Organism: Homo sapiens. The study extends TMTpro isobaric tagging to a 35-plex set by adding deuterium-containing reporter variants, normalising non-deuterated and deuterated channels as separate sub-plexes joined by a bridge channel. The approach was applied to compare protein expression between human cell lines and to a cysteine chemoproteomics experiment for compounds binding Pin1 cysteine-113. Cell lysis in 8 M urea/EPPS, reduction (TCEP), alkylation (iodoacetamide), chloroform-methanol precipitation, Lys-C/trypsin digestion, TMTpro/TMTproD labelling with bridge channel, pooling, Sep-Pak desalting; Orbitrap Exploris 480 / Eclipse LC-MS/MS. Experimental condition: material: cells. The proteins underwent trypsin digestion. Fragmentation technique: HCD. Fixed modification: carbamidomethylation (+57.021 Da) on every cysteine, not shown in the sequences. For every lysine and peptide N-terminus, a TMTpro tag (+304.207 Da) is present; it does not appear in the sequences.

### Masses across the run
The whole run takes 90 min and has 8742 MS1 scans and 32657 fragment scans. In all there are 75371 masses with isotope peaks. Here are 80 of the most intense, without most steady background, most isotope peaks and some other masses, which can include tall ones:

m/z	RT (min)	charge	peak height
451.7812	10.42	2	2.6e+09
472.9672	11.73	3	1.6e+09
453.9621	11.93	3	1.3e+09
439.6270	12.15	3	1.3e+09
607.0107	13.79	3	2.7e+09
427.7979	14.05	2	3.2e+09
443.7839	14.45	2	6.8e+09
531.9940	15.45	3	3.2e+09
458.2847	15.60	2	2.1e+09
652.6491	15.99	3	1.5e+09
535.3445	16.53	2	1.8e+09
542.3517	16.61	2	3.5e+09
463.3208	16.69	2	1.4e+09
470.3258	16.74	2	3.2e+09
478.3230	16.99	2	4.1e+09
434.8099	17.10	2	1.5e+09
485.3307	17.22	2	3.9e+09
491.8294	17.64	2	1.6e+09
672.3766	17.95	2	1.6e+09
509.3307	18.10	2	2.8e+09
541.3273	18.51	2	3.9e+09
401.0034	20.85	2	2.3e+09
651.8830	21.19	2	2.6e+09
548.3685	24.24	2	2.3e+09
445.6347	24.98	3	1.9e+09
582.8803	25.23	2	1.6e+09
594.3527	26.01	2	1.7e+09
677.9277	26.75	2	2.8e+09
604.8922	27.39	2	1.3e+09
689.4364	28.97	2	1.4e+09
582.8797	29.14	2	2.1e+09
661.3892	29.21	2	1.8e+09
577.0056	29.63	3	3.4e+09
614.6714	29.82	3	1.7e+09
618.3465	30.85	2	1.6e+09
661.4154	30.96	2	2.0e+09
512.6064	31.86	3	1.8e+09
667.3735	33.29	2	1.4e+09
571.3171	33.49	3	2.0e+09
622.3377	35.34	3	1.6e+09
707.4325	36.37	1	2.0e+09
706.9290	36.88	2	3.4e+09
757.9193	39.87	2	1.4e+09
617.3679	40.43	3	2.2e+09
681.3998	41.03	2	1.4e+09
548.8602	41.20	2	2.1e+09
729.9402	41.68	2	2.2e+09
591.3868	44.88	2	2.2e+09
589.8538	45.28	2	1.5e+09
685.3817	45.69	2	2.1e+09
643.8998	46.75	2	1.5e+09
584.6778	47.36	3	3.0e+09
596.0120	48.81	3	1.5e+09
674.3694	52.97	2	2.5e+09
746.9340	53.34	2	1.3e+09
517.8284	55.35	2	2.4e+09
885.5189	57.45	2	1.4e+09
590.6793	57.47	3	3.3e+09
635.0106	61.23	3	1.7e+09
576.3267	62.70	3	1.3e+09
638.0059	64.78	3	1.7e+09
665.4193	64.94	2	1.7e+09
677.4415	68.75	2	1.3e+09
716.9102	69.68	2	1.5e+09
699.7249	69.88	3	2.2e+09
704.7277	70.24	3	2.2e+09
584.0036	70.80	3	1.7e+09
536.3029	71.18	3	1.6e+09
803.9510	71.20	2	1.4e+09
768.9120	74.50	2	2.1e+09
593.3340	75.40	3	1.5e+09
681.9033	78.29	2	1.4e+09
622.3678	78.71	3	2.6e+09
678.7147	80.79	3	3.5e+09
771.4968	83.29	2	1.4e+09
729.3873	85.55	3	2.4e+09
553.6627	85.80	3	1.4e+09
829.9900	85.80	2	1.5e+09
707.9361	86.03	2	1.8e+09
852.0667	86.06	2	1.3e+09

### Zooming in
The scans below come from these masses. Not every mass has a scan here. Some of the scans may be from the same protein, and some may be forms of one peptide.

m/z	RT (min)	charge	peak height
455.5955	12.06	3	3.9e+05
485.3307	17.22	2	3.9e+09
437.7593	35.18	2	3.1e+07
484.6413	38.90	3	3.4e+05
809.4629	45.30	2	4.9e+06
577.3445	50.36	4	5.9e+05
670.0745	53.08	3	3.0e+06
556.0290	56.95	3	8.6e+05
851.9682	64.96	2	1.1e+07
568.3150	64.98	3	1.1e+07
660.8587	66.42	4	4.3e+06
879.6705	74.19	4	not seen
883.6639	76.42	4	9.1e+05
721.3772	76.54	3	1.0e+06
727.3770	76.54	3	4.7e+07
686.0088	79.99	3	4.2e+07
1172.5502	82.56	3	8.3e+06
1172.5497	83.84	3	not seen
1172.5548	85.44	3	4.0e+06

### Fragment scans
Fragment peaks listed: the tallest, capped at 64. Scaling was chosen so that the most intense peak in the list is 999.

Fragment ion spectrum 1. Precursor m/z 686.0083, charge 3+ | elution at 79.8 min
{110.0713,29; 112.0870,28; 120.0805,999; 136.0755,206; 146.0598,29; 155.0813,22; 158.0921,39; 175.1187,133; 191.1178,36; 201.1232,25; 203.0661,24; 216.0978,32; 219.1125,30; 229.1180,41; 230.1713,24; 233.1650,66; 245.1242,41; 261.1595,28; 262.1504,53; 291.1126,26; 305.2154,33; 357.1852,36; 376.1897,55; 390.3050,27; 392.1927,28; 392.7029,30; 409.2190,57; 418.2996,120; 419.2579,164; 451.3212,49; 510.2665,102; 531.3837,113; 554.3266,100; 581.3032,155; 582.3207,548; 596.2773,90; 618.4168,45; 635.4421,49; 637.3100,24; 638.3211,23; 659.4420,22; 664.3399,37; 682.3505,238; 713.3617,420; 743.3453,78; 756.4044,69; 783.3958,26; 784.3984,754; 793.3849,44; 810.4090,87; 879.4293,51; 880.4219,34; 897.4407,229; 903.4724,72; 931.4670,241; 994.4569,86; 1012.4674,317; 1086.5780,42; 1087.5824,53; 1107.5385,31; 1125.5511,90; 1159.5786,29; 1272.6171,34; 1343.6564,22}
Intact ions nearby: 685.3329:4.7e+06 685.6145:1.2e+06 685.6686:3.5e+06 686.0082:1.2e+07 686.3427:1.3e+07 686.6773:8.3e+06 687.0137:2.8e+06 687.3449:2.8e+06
Sequence: NYMAFLDSQTATFSR, 0.99
Protein: Elongator complex protein 1 (ELP1, O95163)
Marked peaks: 175.12 [y(1)], 262.15 [y(2)], 409.22 [y(3)], 510.27 [y(4)], 581.30 [y(5)], 682.35 [y(6)], 810.41 [y(7)], 897.44 [y(8)], 1012.47 [y(9)], 1125.55 [y(10)], 1272.62 [y(11)], 1343.66 [y(12)], 419.26 [b(1)], 582.32 [b(2)], 713.36 [b(3)], 784.40 [b(4)], 931.47 [b(5)], 1159.58 [b(7)], 158.09 [y(1)-NH3], 245.12 [y(2)-NH3], 392.19 [y(3)-NH3], 664.34 [y(6)-H2O], 793.38 [y(7)-NH3], 879.43 [y(8)-H2O], 880.42 [y(8)-NH3], 994.46 [y(9)-H2O], 1107.54 [y(10)-H2O], 554.33 [a(2)], 756.40 [a(4)], 903.47 [a(5)], 191.12 [int AF-CO], 201.12 [int LD-CO], 203.07 [int DS], 216.10 [int SQ], 219.11 [int AF], 229.12 [int LD], 233.17 [int FL-CO], 261.16 [int FL], 112.09 [R-NH3 immonium], 120.08 [F immonium], 136.08 [Y immonium], 305.22 [intact tag]

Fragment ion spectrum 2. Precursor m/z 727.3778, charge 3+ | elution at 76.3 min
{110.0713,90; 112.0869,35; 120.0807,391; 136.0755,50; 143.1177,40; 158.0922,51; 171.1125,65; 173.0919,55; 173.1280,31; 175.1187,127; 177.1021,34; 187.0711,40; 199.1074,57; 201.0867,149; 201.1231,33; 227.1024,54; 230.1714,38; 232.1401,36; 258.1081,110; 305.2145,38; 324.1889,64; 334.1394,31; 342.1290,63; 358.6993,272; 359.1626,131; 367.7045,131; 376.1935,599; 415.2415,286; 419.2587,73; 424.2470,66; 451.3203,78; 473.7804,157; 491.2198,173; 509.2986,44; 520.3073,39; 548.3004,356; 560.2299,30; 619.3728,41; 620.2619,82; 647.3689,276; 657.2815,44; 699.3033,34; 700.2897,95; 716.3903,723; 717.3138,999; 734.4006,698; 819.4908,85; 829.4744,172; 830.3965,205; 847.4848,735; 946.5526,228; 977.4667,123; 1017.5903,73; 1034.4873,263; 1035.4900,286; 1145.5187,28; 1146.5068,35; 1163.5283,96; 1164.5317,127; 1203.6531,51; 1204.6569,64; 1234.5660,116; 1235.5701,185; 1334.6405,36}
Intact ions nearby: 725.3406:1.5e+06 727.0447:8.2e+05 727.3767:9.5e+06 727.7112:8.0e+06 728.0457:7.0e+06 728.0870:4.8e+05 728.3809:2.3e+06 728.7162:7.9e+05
Sequence: NEVSLVAEGFLPEDGSGR, 0.99
Protein: Elongator complex protein 1 (ELP1, O95163)
Marked peaks: 175.12 [y(1)], 232.14 [y(2)], 376.19 [y(4)], 491.22 [y(5)], 620.26 [y(6)], 717.31 [y(7)], 359.16 [y(7)²⁺], 830.40 [y(8)], 977.47 [y(9)], 1034.49 [y(10)], 1163.53 [y(11)], 1234.57 [y(12)], 419.26 [b(1)], 548.30 [b(2)], 647.37 [b(3)], 734.40 [b(4)], 847.48 [b(5)], 946.55 [b(6)], 1017.59 [b(7)], 1203.65 [b(9)], 158.09 [y(1)-NH3], 699.30 [y(7)-H2O], 700.29 [y(7)-NH3], 1145.52 [y(11)-H2O], 1146.51 [y(11)-NH3], 716.39 [b(4)-H2O], 829.47 [b(5)-H2O], 520.31 [a(2)], 619.37 [a(3)], 819.49 [a(5)], 143.12 [int VA-CO], 171.11 [int VA], 173.09 [int AE-CO], 173.13 [int SL-CO], 187.07 [int EG], 199.11 [int PE-CO], 201.09 [int AE], 201.12 [int SL], 227.10 [int PE], 258.11 [int AEG], 334.14 [int EGF], 342.13 [int PED], 112.09 [R-NH3 immonium], 120.08 [F immonium], 305.21 [intact tag], 1035.49 [y(10) M+1], 1164.53 [y(11) M+1], 1204.66 [b(9) M+1]

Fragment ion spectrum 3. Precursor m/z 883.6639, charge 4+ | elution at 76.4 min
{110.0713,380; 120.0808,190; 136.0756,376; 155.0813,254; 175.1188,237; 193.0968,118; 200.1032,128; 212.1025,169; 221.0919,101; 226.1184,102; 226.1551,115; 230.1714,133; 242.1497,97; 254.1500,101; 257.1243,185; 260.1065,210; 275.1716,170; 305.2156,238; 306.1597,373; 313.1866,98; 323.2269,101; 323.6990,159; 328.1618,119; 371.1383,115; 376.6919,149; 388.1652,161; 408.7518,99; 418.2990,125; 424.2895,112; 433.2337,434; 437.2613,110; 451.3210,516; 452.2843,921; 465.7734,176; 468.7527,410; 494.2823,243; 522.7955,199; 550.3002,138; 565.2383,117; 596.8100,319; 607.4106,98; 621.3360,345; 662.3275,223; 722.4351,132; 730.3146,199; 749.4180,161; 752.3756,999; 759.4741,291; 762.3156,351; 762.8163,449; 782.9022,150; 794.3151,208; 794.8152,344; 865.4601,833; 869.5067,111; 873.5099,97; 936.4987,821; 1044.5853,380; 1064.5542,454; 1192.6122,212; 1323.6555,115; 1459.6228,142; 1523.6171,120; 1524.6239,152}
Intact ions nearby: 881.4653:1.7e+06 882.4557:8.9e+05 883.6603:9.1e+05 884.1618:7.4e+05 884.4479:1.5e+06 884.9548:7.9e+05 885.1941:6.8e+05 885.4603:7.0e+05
Sequence: FPPLGGGGGIGYEANPGVPPATM(+15.99)SGSMM(+15.99)GSDMR, 0.40; or FPPLGGGGGIGYEANPGVPPATM(+15.99)SGSM(+15.99)MGSDMR, 0.30; or FPPLGGGGGIGYEANPGVPPATMSGSM(+15.99)M(+15.99)GSDMR, 0.15
Same sequence; the site is what is uncertain.
Protein: Splicing factor, proline- and glutamine-rich (SFPQ, P23246)
Marked peaks (top candidate): 175.12 [y(1)], 306.16 [y(2)], 565.24 [y(5)], 794.32 [y(15)²⁺], 452.28 [b(1)], 759.47 [b(4)], 873.51 [b(6)], 1044.59 [b(9)], 762.32 [y(15)-CH4SO²⁺], 424.29 [a(1)], 254.15 [int PGV], 120.08 [F immonium], 136.08 [Y immonium], 305.22 [intact tag], 762.82 [y(15)-CH4SO²⁺ M+1], 794.82 [y(15)²⁺ M+1]

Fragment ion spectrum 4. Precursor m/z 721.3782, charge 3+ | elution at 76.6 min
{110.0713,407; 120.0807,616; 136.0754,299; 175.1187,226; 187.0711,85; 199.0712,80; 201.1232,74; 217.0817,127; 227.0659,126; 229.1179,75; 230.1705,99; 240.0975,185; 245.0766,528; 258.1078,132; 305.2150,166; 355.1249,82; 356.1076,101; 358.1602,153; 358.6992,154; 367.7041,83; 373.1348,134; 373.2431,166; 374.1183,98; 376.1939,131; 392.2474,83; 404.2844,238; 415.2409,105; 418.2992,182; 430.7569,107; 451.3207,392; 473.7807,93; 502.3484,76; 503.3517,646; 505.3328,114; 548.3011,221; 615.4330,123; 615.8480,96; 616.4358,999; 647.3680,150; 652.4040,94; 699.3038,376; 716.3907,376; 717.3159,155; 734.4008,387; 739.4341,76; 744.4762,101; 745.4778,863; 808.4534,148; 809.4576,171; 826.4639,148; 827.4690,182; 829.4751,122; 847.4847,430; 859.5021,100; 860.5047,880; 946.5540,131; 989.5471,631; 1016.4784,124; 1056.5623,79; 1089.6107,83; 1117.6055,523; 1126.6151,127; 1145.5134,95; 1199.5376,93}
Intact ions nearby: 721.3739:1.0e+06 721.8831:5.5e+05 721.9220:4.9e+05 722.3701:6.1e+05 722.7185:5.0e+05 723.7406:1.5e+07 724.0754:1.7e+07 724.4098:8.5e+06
Sequence: NEVSLVAEGFLPED(-18.01)GSGR, 0.45; or NEVSLVAEGFLPE(-18.01)DGSGR, 0.45; or another sequence or form, 0.10
Same sequence; the site is what is uncertain.
Protein: Elongator complex protein 1 (ELP1, O95163)
Marked peaks (top candidate): 175.12 [y(1)], 376.19 [y(4)], 699.30 [y(7)], 1016.48 [y(10)], 1145.51 [y(11)], 548.30 [b(2)], 647.37 [b(3)], 734.40 [b(4)], 847.48 [b(5)], 946.55 [b(6)], 1199.54 [y(12)-NH3], 716.39 [b(4)-H2O], 829.48 [b(5)-H2O], 240.10 [int AEG-H2O], 258.11 [int AEG], 120.08 [F immonium], 305.22 [intact tag]

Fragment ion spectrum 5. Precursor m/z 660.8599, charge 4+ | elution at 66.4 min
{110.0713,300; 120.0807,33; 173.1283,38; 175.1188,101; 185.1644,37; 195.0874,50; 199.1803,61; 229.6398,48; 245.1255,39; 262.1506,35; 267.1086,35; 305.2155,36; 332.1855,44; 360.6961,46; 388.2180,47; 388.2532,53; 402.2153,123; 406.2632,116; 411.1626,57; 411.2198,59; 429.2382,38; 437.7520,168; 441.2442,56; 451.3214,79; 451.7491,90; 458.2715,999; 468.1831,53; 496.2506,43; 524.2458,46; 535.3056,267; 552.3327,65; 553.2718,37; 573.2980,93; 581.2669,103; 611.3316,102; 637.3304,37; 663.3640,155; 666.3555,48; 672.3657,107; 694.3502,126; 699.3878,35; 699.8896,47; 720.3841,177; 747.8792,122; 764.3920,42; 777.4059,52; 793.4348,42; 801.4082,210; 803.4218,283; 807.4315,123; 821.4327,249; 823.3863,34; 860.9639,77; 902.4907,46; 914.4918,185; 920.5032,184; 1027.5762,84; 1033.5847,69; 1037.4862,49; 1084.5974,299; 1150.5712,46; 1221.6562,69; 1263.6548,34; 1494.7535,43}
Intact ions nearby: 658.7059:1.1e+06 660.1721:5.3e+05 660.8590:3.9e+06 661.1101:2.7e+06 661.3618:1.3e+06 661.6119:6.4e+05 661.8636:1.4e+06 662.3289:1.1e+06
Sequence: TEQGTVLIGSEHGLIEVDPVSR, 0.99
Protein: Elongator complex protein 1 (ELP1, O95163)
Marked peaks: 175.12 [y(1)], 262.15 [y(2)], 458.27 [y(4)], 229.64 [y(4)²⁺], 573.30 [y(5)], 672.37 [y(6)], 801.41 [y(7)], 914.49 [y(8)], 1027.58 [y(9)], 1084.60 [y(10)], 1221.66 [y(11)], 611.33 [y(11)²⁺], 1494.75 [y(14)], 747.88 [y(14)²⁺], 860.96 [y(16)²⁺], 406.26 [b(1)], 535.31 [b(2)], 663.36 [b(3)], 720.38 [b(4)], 821.43 [b(5)], 920.50 [b(6)], 1033.58 [b(7)], 807.43 [b(13)²⁺], 245.13 [y(2)-NH3], 441.24 [y(4)-NH3], 803.42 [b(5)-H2O], 902.49 [b(6)-H2O], 793.43 [a(5)], 195.09 [int HG], 267.11 [int EH], 411.16 [int GSEH], 411.22 [int VDPV], 110.07 [H immonium], 305.22 [intact tag]

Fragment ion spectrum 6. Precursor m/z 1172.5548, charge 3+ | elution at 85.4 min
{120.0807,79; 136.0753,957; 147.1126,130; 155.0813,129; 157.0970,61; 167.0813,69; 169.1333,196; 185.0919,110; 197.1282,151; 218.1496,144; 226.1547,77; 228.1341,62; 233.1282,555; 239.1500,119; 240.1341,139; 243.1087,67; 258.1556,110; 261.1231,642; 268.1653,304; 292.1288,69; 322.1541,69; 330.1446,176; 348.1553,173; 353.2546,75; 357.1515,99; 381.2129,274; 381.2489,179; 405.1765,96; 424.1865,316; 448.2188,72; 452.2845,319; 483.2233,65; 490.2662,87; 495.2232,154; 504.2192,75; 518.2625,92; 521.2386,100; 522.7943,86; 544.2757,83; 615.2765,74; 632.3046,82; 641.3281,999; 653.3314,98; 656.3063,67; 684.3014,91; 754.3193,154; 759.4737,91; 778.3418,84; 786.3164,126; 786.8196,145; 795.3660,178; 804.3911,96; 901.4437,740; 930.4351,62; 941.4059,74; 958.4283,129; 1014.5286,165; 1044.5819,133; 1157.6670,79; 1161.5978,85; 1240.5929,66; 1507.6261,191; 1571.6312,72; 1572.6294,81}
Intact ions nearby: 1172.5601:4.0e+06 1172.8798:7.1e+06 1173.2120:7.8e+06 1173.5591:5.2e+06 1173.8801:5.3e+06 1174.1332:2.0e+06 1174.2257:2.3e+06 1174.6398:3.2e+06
Sequence: FPPLGGGGGIGYEANPGVPPATMSGSMMGSDM(+15.99)R, 0.55; or another sequence or form, 0.45
Protein: Splicing factor, proline- and glutamine-rich (SFPQ, P23246), if the peptide is right
Marked peaks: 322.15 [y(2)], 1571.63 [y(15)], 786.32 [y(15)²⁺], 452.28 [b(1)], 759.47 [b(4)], 1044.58 [b(9)], 1157.67 [b(10)], 258.16 [y(2)-CH4SO], 754.32 [y(15)-CH4SO²⁺], 120.08 [F immonium], 136.08 [Y immonium], 786.82 [y(15)²⁺ M+1], 1572.63 [y(15) M+1]

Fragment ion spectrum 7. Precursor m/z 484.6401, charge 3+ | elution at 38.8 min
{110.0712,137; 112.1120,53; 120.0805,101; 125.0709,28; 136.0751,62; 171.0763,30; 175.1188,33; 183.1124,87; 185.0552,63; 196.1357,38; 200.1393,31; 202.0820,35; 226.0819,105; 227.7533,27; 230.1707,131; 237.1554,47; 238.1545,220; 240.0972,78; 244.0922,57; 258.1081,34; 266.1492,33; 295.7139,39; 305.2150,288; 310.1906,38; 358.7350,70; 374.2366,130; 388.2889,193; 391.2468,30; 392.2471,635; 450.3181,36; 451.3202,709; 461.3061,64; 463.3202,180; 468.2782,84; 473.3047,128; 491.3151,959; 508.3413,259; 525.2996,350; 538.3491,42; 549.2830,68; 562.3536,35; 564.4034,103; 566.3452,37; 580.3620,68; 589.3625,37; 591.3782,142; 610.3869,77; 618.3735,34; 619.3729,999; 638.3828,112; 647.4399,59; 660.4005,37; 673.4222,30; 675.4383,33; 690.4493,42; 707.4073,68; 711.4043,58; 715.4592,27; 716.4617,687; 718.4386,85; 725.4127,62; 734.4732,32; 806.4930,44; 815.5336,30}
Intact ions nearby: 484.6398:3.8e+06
Sequence: SVQVST(-18.01)LK, 0.80; or SVQVS(-18.01)TLK, 0.05
Same sequence; the site is what is uncertain.
Protein: Actin-related protein 2/3 complex subunit 1A (ARPC1A, Q92747)
Marked peaks (top candidate): 451.32 [y(1)], 564.40 [y(2)], 647.44 [y(3)], 734.47 [y(4)], 392.25 [b(1)], 491.32 [b(2)], 619.37 [b(3)], 718.44 [b(4)], 716.46 [y(4)-H2O], 358.74 [y(4)-H2O²⁺], 815.53 [y(5)-H2O], 473.30 [b(2)-H2O], 463.32 [a(2)], 591.38 [a(3)], 690.45 [a(4)], 171.08 [int ST(-18.01)], 305.22 [intact tag]

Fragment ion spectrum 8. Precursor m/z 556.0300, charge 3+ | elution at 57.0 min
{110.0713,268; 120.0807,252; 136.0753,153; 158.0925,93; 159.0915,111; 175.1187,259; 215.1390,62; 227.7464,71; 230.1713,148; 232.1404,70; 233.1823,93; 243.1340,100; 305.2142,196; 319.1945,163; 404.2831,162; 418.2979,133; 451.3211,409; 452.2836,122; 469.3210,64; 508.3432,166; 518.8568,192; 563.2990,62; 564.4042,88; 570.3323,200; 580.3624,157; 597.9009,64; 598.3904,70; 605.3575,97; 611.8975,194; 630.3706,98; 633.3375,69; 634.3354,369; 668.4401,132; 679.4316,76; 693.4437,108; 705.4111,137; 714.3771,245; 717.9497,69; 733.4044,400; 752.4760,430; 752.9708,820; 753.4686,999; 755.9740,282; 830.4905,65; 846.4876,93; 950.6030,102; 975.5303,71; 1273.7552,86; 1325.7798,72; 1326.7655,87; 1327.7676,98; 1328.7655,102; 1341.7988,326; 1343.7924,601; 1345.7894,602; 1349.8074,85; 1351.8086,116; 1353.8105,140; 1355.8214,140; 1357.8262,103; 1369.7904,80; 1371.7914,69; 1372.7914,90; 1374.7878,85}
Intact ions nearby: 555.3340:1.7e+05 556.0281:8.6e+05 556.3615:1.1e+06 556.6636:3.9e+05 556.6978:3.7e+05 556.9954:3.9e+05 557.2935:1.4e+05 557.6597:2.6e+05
Sequence: VKTVWLVGR, 0.90
Protein: NADPH:adrenodoxin oxidoreductase, mitochondrial (FDXR, P22570)
Marked peaks: 175.12 [y(1)], 232.14 [y(2)], 630.37 [y(5)], 830.49 [y(7)], 404.28 [b(1)], 469.32 [b(3)²⁺], 518.86 [b(4)²⁺], 611.90 [b(5)²⁺], 668.44 [b(6)²⁺], 158.09 [y(1)-NH3], 159.09 [W immonium], 305.21 [intact tag]

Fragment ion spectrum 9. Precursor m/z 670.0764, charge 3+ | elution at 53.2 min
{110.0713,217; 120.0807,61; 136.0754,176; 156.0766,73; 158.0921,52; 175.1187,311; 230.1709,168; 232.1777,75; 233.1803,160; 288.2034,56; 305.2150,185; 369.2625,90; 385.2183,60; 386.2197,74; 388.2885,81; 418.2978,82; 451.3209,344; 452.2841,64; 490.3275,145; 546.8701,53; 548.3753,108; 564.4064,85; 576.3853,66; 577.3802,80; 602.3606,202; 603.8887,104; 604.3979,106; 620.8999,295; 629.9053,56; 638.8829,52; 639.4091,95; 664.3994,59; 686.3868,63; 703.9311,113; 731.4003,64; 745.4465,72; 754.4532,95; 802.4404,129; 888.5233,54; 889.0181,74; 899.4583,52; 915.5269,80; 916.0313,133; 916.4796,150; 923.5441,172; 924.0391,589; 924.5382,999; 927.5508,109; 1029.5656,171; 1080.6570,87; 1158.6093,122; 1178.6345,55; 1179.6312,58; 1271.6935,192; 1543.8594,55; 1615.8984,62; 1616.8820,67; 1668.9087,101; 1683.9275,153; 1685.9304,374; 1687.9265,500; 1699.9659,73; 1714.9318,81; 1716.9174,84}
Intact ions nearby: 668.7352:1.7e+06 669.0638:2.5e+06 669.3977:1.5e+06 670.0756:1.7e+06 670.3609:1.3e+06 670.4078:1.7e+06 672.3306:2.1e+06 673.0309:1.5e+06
Sequence: KIELNAETVNLR, 0.99
Protein: Beta/gamma crystallin domain-containing protein 1 (CRYBG1, Q9Y4K1)
Marked peaks: 175.12 [y(1)], 288.20 [y(2)], 602.36 [y(5)], 731.40 [y(6)], 802.44 [y(7)], 916.48 [y(8)], 1029.57 [y(9)], 1158.61 [y(10)], 1271.69 [y(11)], 369.26 [b(1)²⁺], 490.33 [b(3)²⁺], 546.87 [b(4)²⁺], 603.89 [b(5)²⁺], 639.41 [b(6)²⁺], 703.93 [b(7)²⁺], 754.45 [b(8)²⁺], 158.09 [y(1)-NH3], 385.22 [y(3)-NH3], 899.46 [y(8)-NH3], 745.45 [b(8)-H2O²⁺], 664.40 [precursor-NH3³⁺], 305.22 [intact tag]

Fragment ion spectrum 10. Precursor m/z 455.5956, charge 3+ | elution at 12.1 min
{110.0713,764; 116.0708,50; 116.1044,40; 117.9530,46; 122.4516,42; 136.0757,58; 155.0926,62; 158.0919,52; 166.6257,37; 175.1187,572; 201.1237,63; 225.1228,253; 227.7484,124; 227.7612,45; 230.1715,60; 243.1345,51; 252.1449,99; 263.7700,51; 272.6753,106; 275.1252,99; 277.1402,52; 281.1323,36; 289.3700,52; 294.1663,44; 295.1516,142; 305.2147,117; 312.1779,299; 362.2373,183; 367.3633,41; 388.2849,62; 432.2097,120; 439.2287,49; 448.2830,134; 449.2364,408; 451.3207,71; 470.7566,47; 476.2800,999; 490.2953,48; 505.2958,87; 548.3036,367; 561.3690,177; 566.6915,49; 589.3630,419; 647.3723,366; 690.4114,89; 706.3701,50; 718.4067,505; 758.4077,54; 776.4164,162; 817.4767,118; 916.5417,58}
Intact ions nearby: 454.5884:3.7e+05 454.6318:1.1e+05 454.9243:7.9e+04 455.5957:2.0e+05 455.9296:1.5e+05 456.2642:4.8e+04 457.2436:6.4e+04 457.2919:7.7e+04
Sequence: GNLEVVHHR, 0.99
Protein: Elongator complex protein 1 (ELP1, O95163)
Marked peaks: 175.12 [y(1)], 312.18 [y(2)], 449.24 [y(3)], 225.12 [y(3)²⁺], 548.30 [y(4)], 647.37 [y(5)], 776.42 [y(6)], 362.24 [b(1)], 476.28 [b(2)], 589.36 [b(3)], 718.41 [b(4)], 817.48 [b(5)], 916.54 [b(6)], 158.09 [y(1)-NH3], 294.17 [y(2)-H2O], 295.15 [y(2)-NH3], 432.21 [y(3)-NH3], 758.41 [y(6)-H2O], 448.28 [a(2)], 561.37 [a(3)], 690.41 [a(4)], 243.13 [int LE], 275.13 [int HH], 110.07 [H immonium], 305.21 [intact tag]

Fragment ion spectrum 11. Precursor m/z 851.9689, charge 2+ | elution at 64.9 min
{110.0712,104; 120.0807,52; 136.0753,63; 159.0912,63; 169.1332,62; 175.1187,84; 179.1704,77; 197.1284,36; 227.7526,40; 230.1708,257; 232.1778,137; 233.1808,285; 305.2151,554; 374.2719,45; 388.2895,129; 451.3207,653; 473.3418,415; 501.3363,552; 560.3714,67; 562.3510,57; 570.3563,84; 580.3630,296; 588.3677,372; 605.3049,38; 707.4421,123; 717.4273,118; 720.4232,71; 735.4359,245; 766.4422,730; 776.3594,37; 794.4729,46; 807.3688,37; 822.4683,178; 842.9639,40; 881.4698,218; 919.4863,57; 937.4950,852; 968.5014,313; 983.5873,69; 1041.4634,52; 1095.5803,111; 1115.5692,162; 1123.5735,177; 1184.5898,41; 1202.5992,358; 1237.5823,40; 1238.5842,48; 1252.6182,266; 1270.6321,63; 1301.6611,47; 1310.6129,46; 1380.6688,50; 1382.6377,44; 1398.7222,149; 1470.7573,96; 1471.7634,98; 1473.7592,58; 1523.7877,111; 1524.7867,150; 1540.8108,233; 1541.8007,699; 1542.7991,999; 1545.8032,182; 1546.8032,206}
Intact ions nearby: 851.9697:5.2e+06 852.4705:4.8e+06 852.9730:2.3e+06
Sequence: PVSFSDWEK, 0.99
Protein: NADPH:adrenodoxin oxidoreductase, mitochondrial (FDXR, P22570)
Marked peaks: 451.32 [y(1)], 580.36 [y(2)], 766.44 [y(3)], 881.47 [y(4)], 968.50 [y(5)], 1115.57 [y(6)], 1202.60 [y(7)], 1301.66 [y(8)], 501.34 [b(2)], 588.37 [b(3)], 735.44 [b(4)], 822.47 [b(5)], 937.50 [b(6)], 1123.57 [b(7)], 1252.62 [b(8)], 562.35 [y(2)-H2O], 1184.59 [y(7)-H2O], 570.36 [b(3)-H2O], 717.43 [b(4)-H2O], 919.49 [b(6)-H2O], 374.27 [a(1)], 473.34 [a(2)], 560.37 [a(3)], 707.44 [a(4)], 794.47 [a(5)], 1095.58 [a(7)], 842.96 [precursor-H2O²⁺], 120.08 [F immonium], 159.09 [W immonium], 305.22 [intact tag]

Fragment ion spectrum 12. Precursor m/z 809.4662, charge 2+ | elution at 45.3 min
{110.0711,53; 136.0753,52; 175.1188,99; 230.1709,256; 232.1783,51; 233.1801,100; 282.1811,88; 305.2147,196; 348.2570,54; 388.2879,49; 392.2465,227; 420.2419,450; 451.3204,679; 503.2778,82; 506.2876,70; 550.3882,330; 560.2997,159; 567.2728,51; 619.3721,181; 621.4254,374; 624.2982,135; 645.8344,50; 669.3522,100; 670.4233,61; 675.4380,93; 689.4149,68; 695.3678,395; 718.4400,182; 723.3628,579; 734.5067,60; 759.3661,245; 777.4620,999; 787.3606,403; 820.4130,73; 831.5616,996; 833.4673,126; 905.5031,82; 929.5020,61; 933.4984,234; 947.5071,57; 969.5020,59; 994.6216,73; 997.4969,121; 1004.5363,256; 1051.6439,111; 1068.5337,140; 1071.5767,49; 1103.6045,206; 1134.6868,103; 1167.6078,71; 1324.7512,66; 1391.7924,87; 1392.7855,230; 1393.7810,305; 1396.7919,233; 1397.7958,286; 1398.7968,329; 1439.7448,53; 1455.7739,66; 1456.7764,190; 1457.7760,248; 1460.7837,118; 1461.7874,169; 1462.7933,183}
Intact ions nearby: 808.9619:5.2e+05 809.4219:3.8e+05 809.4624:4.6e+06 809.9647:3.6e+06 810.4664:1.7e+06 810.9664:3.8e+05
Sequence: DM(+15.99)GYPLAVK, 0.99
Protein: Ubiquitin carboxyl-terminal hydrolase 13 (USP13, Q92995)
Marked peaks: 451.32 [y(1)], 550.39 [y(2)], 621.43 [y(3)], 734.51 [y(4)], 831.56 [y(5)], 994.62 [y(6)], 1051.64 [y(7)], 420.24 [b(1)], 567.27 [b(2)], 624.30 [b(3)], 787.36 [b(4)], 997.50 [b(6)], 1068.53 [b(7)], 1167.61 [b(8)], 1134.69 [y(8)-CH4SO], 503.28 [b(2)-CH4SO], 560.30 [b(3)-CH4SO], 723.36 [b(4)-CH4SO], 820.41 [b(5)-CH4SO], 933.50 [b(6)-CH4SO], 1004.54 [b(7)-CH4SO], 1103.60 [b(8)-CH4SO], 392.25 [a(1)], 759.37 [a(4)], 969.50 [a(6)], 777.46 [precursor-CH4SO²⁺], 282.18 [int PLA], 136.08 [Y immonium], 305.21 [intact tag]

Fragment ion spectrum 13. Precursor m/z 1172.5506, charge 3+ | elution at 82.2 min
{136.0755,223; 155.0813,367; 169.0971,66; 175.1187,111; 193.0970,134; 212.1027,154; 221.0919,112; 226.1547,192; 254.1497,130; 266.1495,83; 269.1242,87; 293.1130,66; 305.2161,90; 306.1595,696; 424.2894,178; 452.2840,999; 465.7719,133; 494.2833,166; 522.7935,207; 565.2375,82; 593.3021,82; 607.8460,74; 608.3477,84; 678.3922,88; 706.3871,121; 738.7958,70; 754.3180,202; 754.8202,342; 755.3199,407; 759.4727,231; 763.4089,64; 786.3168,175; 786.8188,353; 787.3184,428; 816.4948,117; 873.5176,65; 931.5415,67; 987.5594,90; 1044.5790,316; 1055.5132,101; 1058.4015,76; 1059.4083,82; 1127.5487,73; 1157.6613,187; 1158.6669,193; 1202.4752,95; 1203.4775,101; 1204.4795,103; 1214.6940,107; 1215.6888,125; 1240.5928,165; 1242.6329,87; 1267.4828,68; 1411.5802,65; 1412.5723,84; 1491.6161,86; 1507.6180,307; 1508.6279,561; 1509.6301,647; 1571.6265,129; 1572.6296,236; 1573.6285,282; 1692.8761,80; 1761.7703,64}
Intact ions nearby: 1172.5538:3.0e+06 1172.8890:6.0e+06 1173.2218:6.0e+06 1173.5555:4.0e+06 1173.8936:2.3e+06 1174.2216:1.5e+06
Sequence: FPPLGGGGGIGYEANPGVPPATM(+15.99)SGSMMGSDMR, 0.80; or FPPLGGGGGIGYEANPGVPPATMSGSMM(+15.99)GSDMR, 0.05; or another sequence or form, 0.15
Same sequence; the site is what is uncertain.
Protein: Splicing factor, proline- and glutamine-rich (SFPQ, P23246)
Marked peaks (top candidate): 175.12 [y(1)], 306.16 [y(2)], 565.24 [y(5)], 1058.40 [y(10)], 1571.63 [y(15)], 786.32 [y(15)²⁺], 452.28 [b(1)], 759.47 [b(4)], 816.49 [b(5)], 873.52 [b(6)], 987.56 [b(8)], 1044.58 [b(9)], 1157.66 [b(10)], 1214.69 [b(11)], 754.32 [y(15)-CH4SO²⁺], 424.29 [a(1)], 254.15 [int PGV], 266.15 [int PPA], 269.12 [int NPG], 136.08 [Y immonium], 305.22 [intact tag], 754.82 [y(15)-CH4SO²⁺ M+1], 755.32 [y(15)-CH4SO²⁺ M+2], 1059.41 [y(10) M+1], 1158.67 [b(10) M+1], 1215.69 [b(11) M+1], 1572.63 [y(15) M+1], 1573.63 [y(15) M+2]

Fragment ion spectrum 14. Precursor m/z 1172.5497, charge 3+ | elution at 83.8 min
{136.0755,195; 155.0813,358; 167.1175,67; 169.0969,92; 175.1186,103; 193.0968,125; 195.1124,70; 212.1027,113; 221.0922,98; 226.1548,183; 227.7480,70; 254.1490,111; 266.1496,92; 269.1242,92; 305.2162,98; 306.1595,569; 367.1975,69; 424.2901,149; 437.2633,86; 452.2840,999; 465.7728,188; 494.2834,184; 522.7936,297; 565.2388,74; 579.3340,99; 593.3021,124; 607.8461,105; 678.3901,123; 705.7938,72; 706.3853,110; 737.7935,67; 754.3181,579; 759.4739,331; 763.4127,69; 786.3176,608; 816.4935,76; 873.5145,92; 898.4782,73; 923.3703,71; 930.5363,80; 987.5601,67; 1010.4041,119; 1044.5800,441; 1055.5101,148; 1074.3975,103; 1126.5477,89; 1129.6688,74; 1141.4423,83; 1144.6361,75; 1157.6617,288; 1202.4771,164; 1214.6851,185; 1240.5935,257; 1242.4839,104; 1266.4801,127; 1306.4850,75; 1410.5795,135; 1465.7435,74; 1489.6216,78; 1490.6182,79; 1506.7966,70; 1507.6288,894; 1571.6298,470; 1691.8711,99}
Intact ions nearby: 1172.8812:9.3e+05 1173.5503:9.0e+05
Sequence: FPPLGGGGGIGYEANPGVPPATMSGSMM(+15.99)GSDMR, 0.50; or FPPLGGGGGIGYEANPGVPPATMSGSM(+15.99)MGSDMR, 0.45
Same sequence; the site is what is uncertain.
Protein: Splicing factor, proline- and glutamine-rich (SFPQ, P23246)
Marked peaks (top candidate): 175.12 [y(1)], 306.16 [y(2)], 565.24 [y(5)], 1074.40 [y(10)], 1306.49 [y(12)], 737.79 [y(14)²⁺], 1571.63 [y(15)], 786.32 [y(15)²⁺], 452.28 [b(1)], 759.47 [b(4)], 816.49 [b(5)], 873.51 [b(6)], 930.54 [b(7)], 987.56 [b(8)], 1044.58 [b(9)], 1157.66 [b(10)], 1214.69 [b(11)], 1506.80 [b(13)], 1691.87 [b(15)], 923.37 [y(9)-CH4SO], 1010.40 [y(10)-CH4SO], 1141.44 [y(11)-CH4SO], 1242.48 [y(12)-CH4SO], 1410.58 [y(14)-CH4SO], 705.79 [y(14)-CH4SO²⁺], 1507.63 [y(15)-CH4SO], 754.32 [y(15)-CH4SO²⁺], 424.29 [a(1)], 1129.67 [a(10)], 155.08 [int PG], 167.12 [int PP-CO], 169.10 [int PA], 193.10 [int GY-CO], 195.11 [int PP], 212.10 [int NP], 221.09 [int GY], 254.15 [int PGV], 266.15 [int PPA], 269.12 [int NPG], 367.20 [int PPAT], 136.08 [Y immonium], 305.22 [intact tag]

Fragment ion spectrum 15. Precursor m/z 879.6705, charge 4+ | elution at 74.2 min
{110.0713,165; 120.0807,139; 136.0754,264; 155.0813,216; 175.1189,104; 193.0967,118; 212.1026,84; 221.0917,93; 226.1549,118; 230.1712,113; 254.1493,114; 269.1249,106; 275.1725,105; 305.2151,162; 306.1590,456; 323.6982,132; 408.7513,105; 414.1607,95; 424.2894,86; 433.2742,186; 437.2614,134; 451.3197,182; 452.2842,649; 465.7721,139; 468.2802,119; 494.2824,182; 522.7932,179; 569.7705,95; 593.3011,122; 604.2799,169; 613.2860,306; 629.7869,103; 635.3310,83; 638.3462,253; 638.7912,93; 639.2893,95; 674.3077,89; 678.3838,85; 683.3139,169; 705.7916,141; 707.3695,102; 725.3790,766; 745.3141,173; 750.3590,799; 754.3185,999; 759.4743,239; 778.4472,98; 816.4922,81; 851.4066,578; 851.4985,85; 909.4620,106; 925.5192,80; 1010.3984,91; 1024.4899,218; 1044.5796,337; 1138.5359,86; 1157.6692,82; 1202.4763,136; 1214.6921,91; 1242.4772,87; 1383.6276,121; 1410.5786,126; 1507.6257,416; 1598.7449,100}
Sequence: FPPLGGGGGIGYEANPGVPPATM(+15.99)SGSMMGSDMR, 0.35; or FPPLGGGGGIGYEANPGVPPATMSGSMM(+15.99)GSDMR, 0.30; or FPPLGGGGGIGYEANPGVPPATMSGSM(+15.99)MGSDMR, 0.25
Same sequence; the site is what is uncertain.
Protein: Splicing factor, proline- and glutamine-rich (SFPQ, P23246)
Marked peaks (top candidate): 175.12 [y(1)], 306.16 [y(2)], 414.16 [y(7)²⁺], 452.28 [b(1)], 759.47 [b(4)], 816.49 [b(5)], 1044.58 [b(9)], 1157.67 [b(10)], 1214.69 [b(11)], 1410.58 [y(14)-CH4SO], 1507.63 [y(15)-CH4SO], 424.29 [a(1)], 254.15 [int PGV], 269.12 [int NPG], 120.08 [F immonium], 136.08 [Y immonium], 305.22 [intact tag]

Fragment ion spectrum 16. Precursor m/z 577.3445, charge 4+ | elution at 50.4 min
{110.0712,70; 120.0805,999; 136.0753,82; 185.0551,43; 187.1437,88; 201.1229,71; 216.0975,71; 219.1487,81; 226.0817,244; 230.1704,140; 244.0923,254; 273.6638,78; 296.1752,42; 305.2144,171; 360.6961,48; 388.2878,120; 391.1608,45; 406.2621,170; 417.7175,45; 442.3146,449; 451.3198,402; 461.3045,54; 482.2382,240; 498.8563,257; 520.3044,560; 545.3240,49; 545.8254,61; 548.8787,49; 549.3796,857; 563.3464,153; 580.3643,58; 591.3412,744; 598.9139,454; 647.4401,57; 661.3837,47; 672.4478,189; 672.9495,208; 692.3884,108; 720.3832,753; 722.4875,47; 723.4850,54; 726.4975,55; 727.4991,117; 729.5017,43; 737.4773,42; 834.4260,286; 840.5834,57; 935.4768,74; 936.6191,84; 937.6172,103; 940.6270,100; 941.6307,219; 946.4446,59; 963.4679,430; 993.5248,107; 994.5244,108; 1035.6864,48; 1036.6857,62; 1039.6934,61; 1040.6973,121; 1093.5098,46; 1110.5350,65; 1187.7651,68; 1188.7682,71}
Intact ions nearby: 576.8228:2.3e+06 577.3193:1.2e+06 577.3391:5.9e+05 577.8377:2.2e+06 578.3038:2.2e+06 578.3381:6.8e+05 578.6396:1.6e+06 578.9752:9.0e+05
Sequence: TNAENEFVTIKK, 0.99
Protein: Keratin, type II cytoskeletal 1 (KRT1, P04264) (or a close relative), a common contaminant
Marked peaks: 451.32 [y(1)], 442.31 [y(2)²⁺], 498.86 [y(3)²⁺], 549.38 [y(4)²⁺], 598.91 [y(5)²⁺], 672.45 [y(6)²⁺], 406.26 [b(1)], 520.30 [b(2)], 591.34 [b(3)], 720.38 [b(4)], 834.43 [b(5)], 963.47 [b(6)], 1110.54 [b(7)], 946.44 [b(6)-NH3], 1093.51 [b(7)-NH3], 563.35 [a(3)], 692.39 [a(4)], 935.48 [a(6)], 201.12 [int VT], 216.10 [int EN-CO], 226.08 [int EN-H2O], 244.09 [int EN], 391.16 [int NEF], 647.44 [int TIK], 120.08 [F immonium], 305.21 [intact tag], 672.95 [y(6)²⁺ M+1]

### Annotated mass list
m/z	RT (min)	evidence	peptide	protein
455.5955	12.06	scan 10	GNLEVVHHR	ELP1
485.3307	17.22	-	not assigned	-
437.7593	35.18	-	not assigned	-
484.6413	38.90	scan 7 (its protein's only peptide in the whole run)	SVQVST(-18.01)LK (site uncertain)	ARPC1A (rests on one peptide)
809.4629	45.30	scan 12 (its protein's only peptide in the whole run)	DM(+15.99)GYPLAVK	USP13 (rests on one peptide)
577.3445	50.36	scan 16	TNAENEFVTIKK	KRT1 (or a close relative), a contaminant
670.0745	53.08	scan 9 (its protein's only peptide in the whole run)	KIELNAETVNLR	CRYBG1 (rests on one peptide)
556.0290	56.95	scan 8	VKTVWLVGR	FDXR
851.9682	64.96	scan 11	PVSFSDWEK	FDXR
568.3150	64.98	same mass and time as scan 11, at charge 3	PVSFSDWEK	FDXR
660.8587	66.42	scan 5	TEQGTVLIGSEHGLIEVDPVSR	ELP1
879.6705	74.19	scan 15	FPPLGGGGGIGYEANPGVPPATM(+15.99)SGSMMGSDMR (site uncertain)	SFPQ
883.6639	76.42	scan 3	FPPLGGGGGIGYEANPGVPPATM(+15.99)SGSMM(+15.99)GSDMR (site uncertain)	SFPQ
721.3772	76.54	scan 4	NEVSLVAEGFLPED(-18.01)GSGR (site uncertain)	ELP1
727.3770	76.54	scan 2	NEVSLVAEGFLPEDGSGR	ELP1
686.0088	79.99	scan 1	NYMAFLDSQTATFSR	ELP1
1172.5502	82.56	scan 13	FPPLGGGGGIGYEANPGVPPATM(+15.99)SGSMMGSDMR (site uncertain)	SFPQ
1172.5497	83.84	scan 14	FPPLGGGGGIGYEANPGVPPATMSGSMM(+15.99)GSDMR (site uncertain)	SFPQ
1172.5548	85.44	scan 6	FPPLGGGGGIGYEANPGVPPATMSGSMMGSDM(+15.99)R (uncertain)	SFPQ, if the peptide is right

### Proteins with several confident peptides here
- Scans 1, 2, 4, 5 and 10: 4 peptides of Elongator complex protein 1 (ELP1, O95163). These scans cover residues 28-49, 53-70, 714-722 and 1119-1133 of its 1332 residues.
- Scans 8 and 11: 2 peptides of NADPH:adrenodoxin oxidoreductase, mitochondrial (FDXR, P22570). These scans cover residues 220-228 and 452-460 of its 491 residues.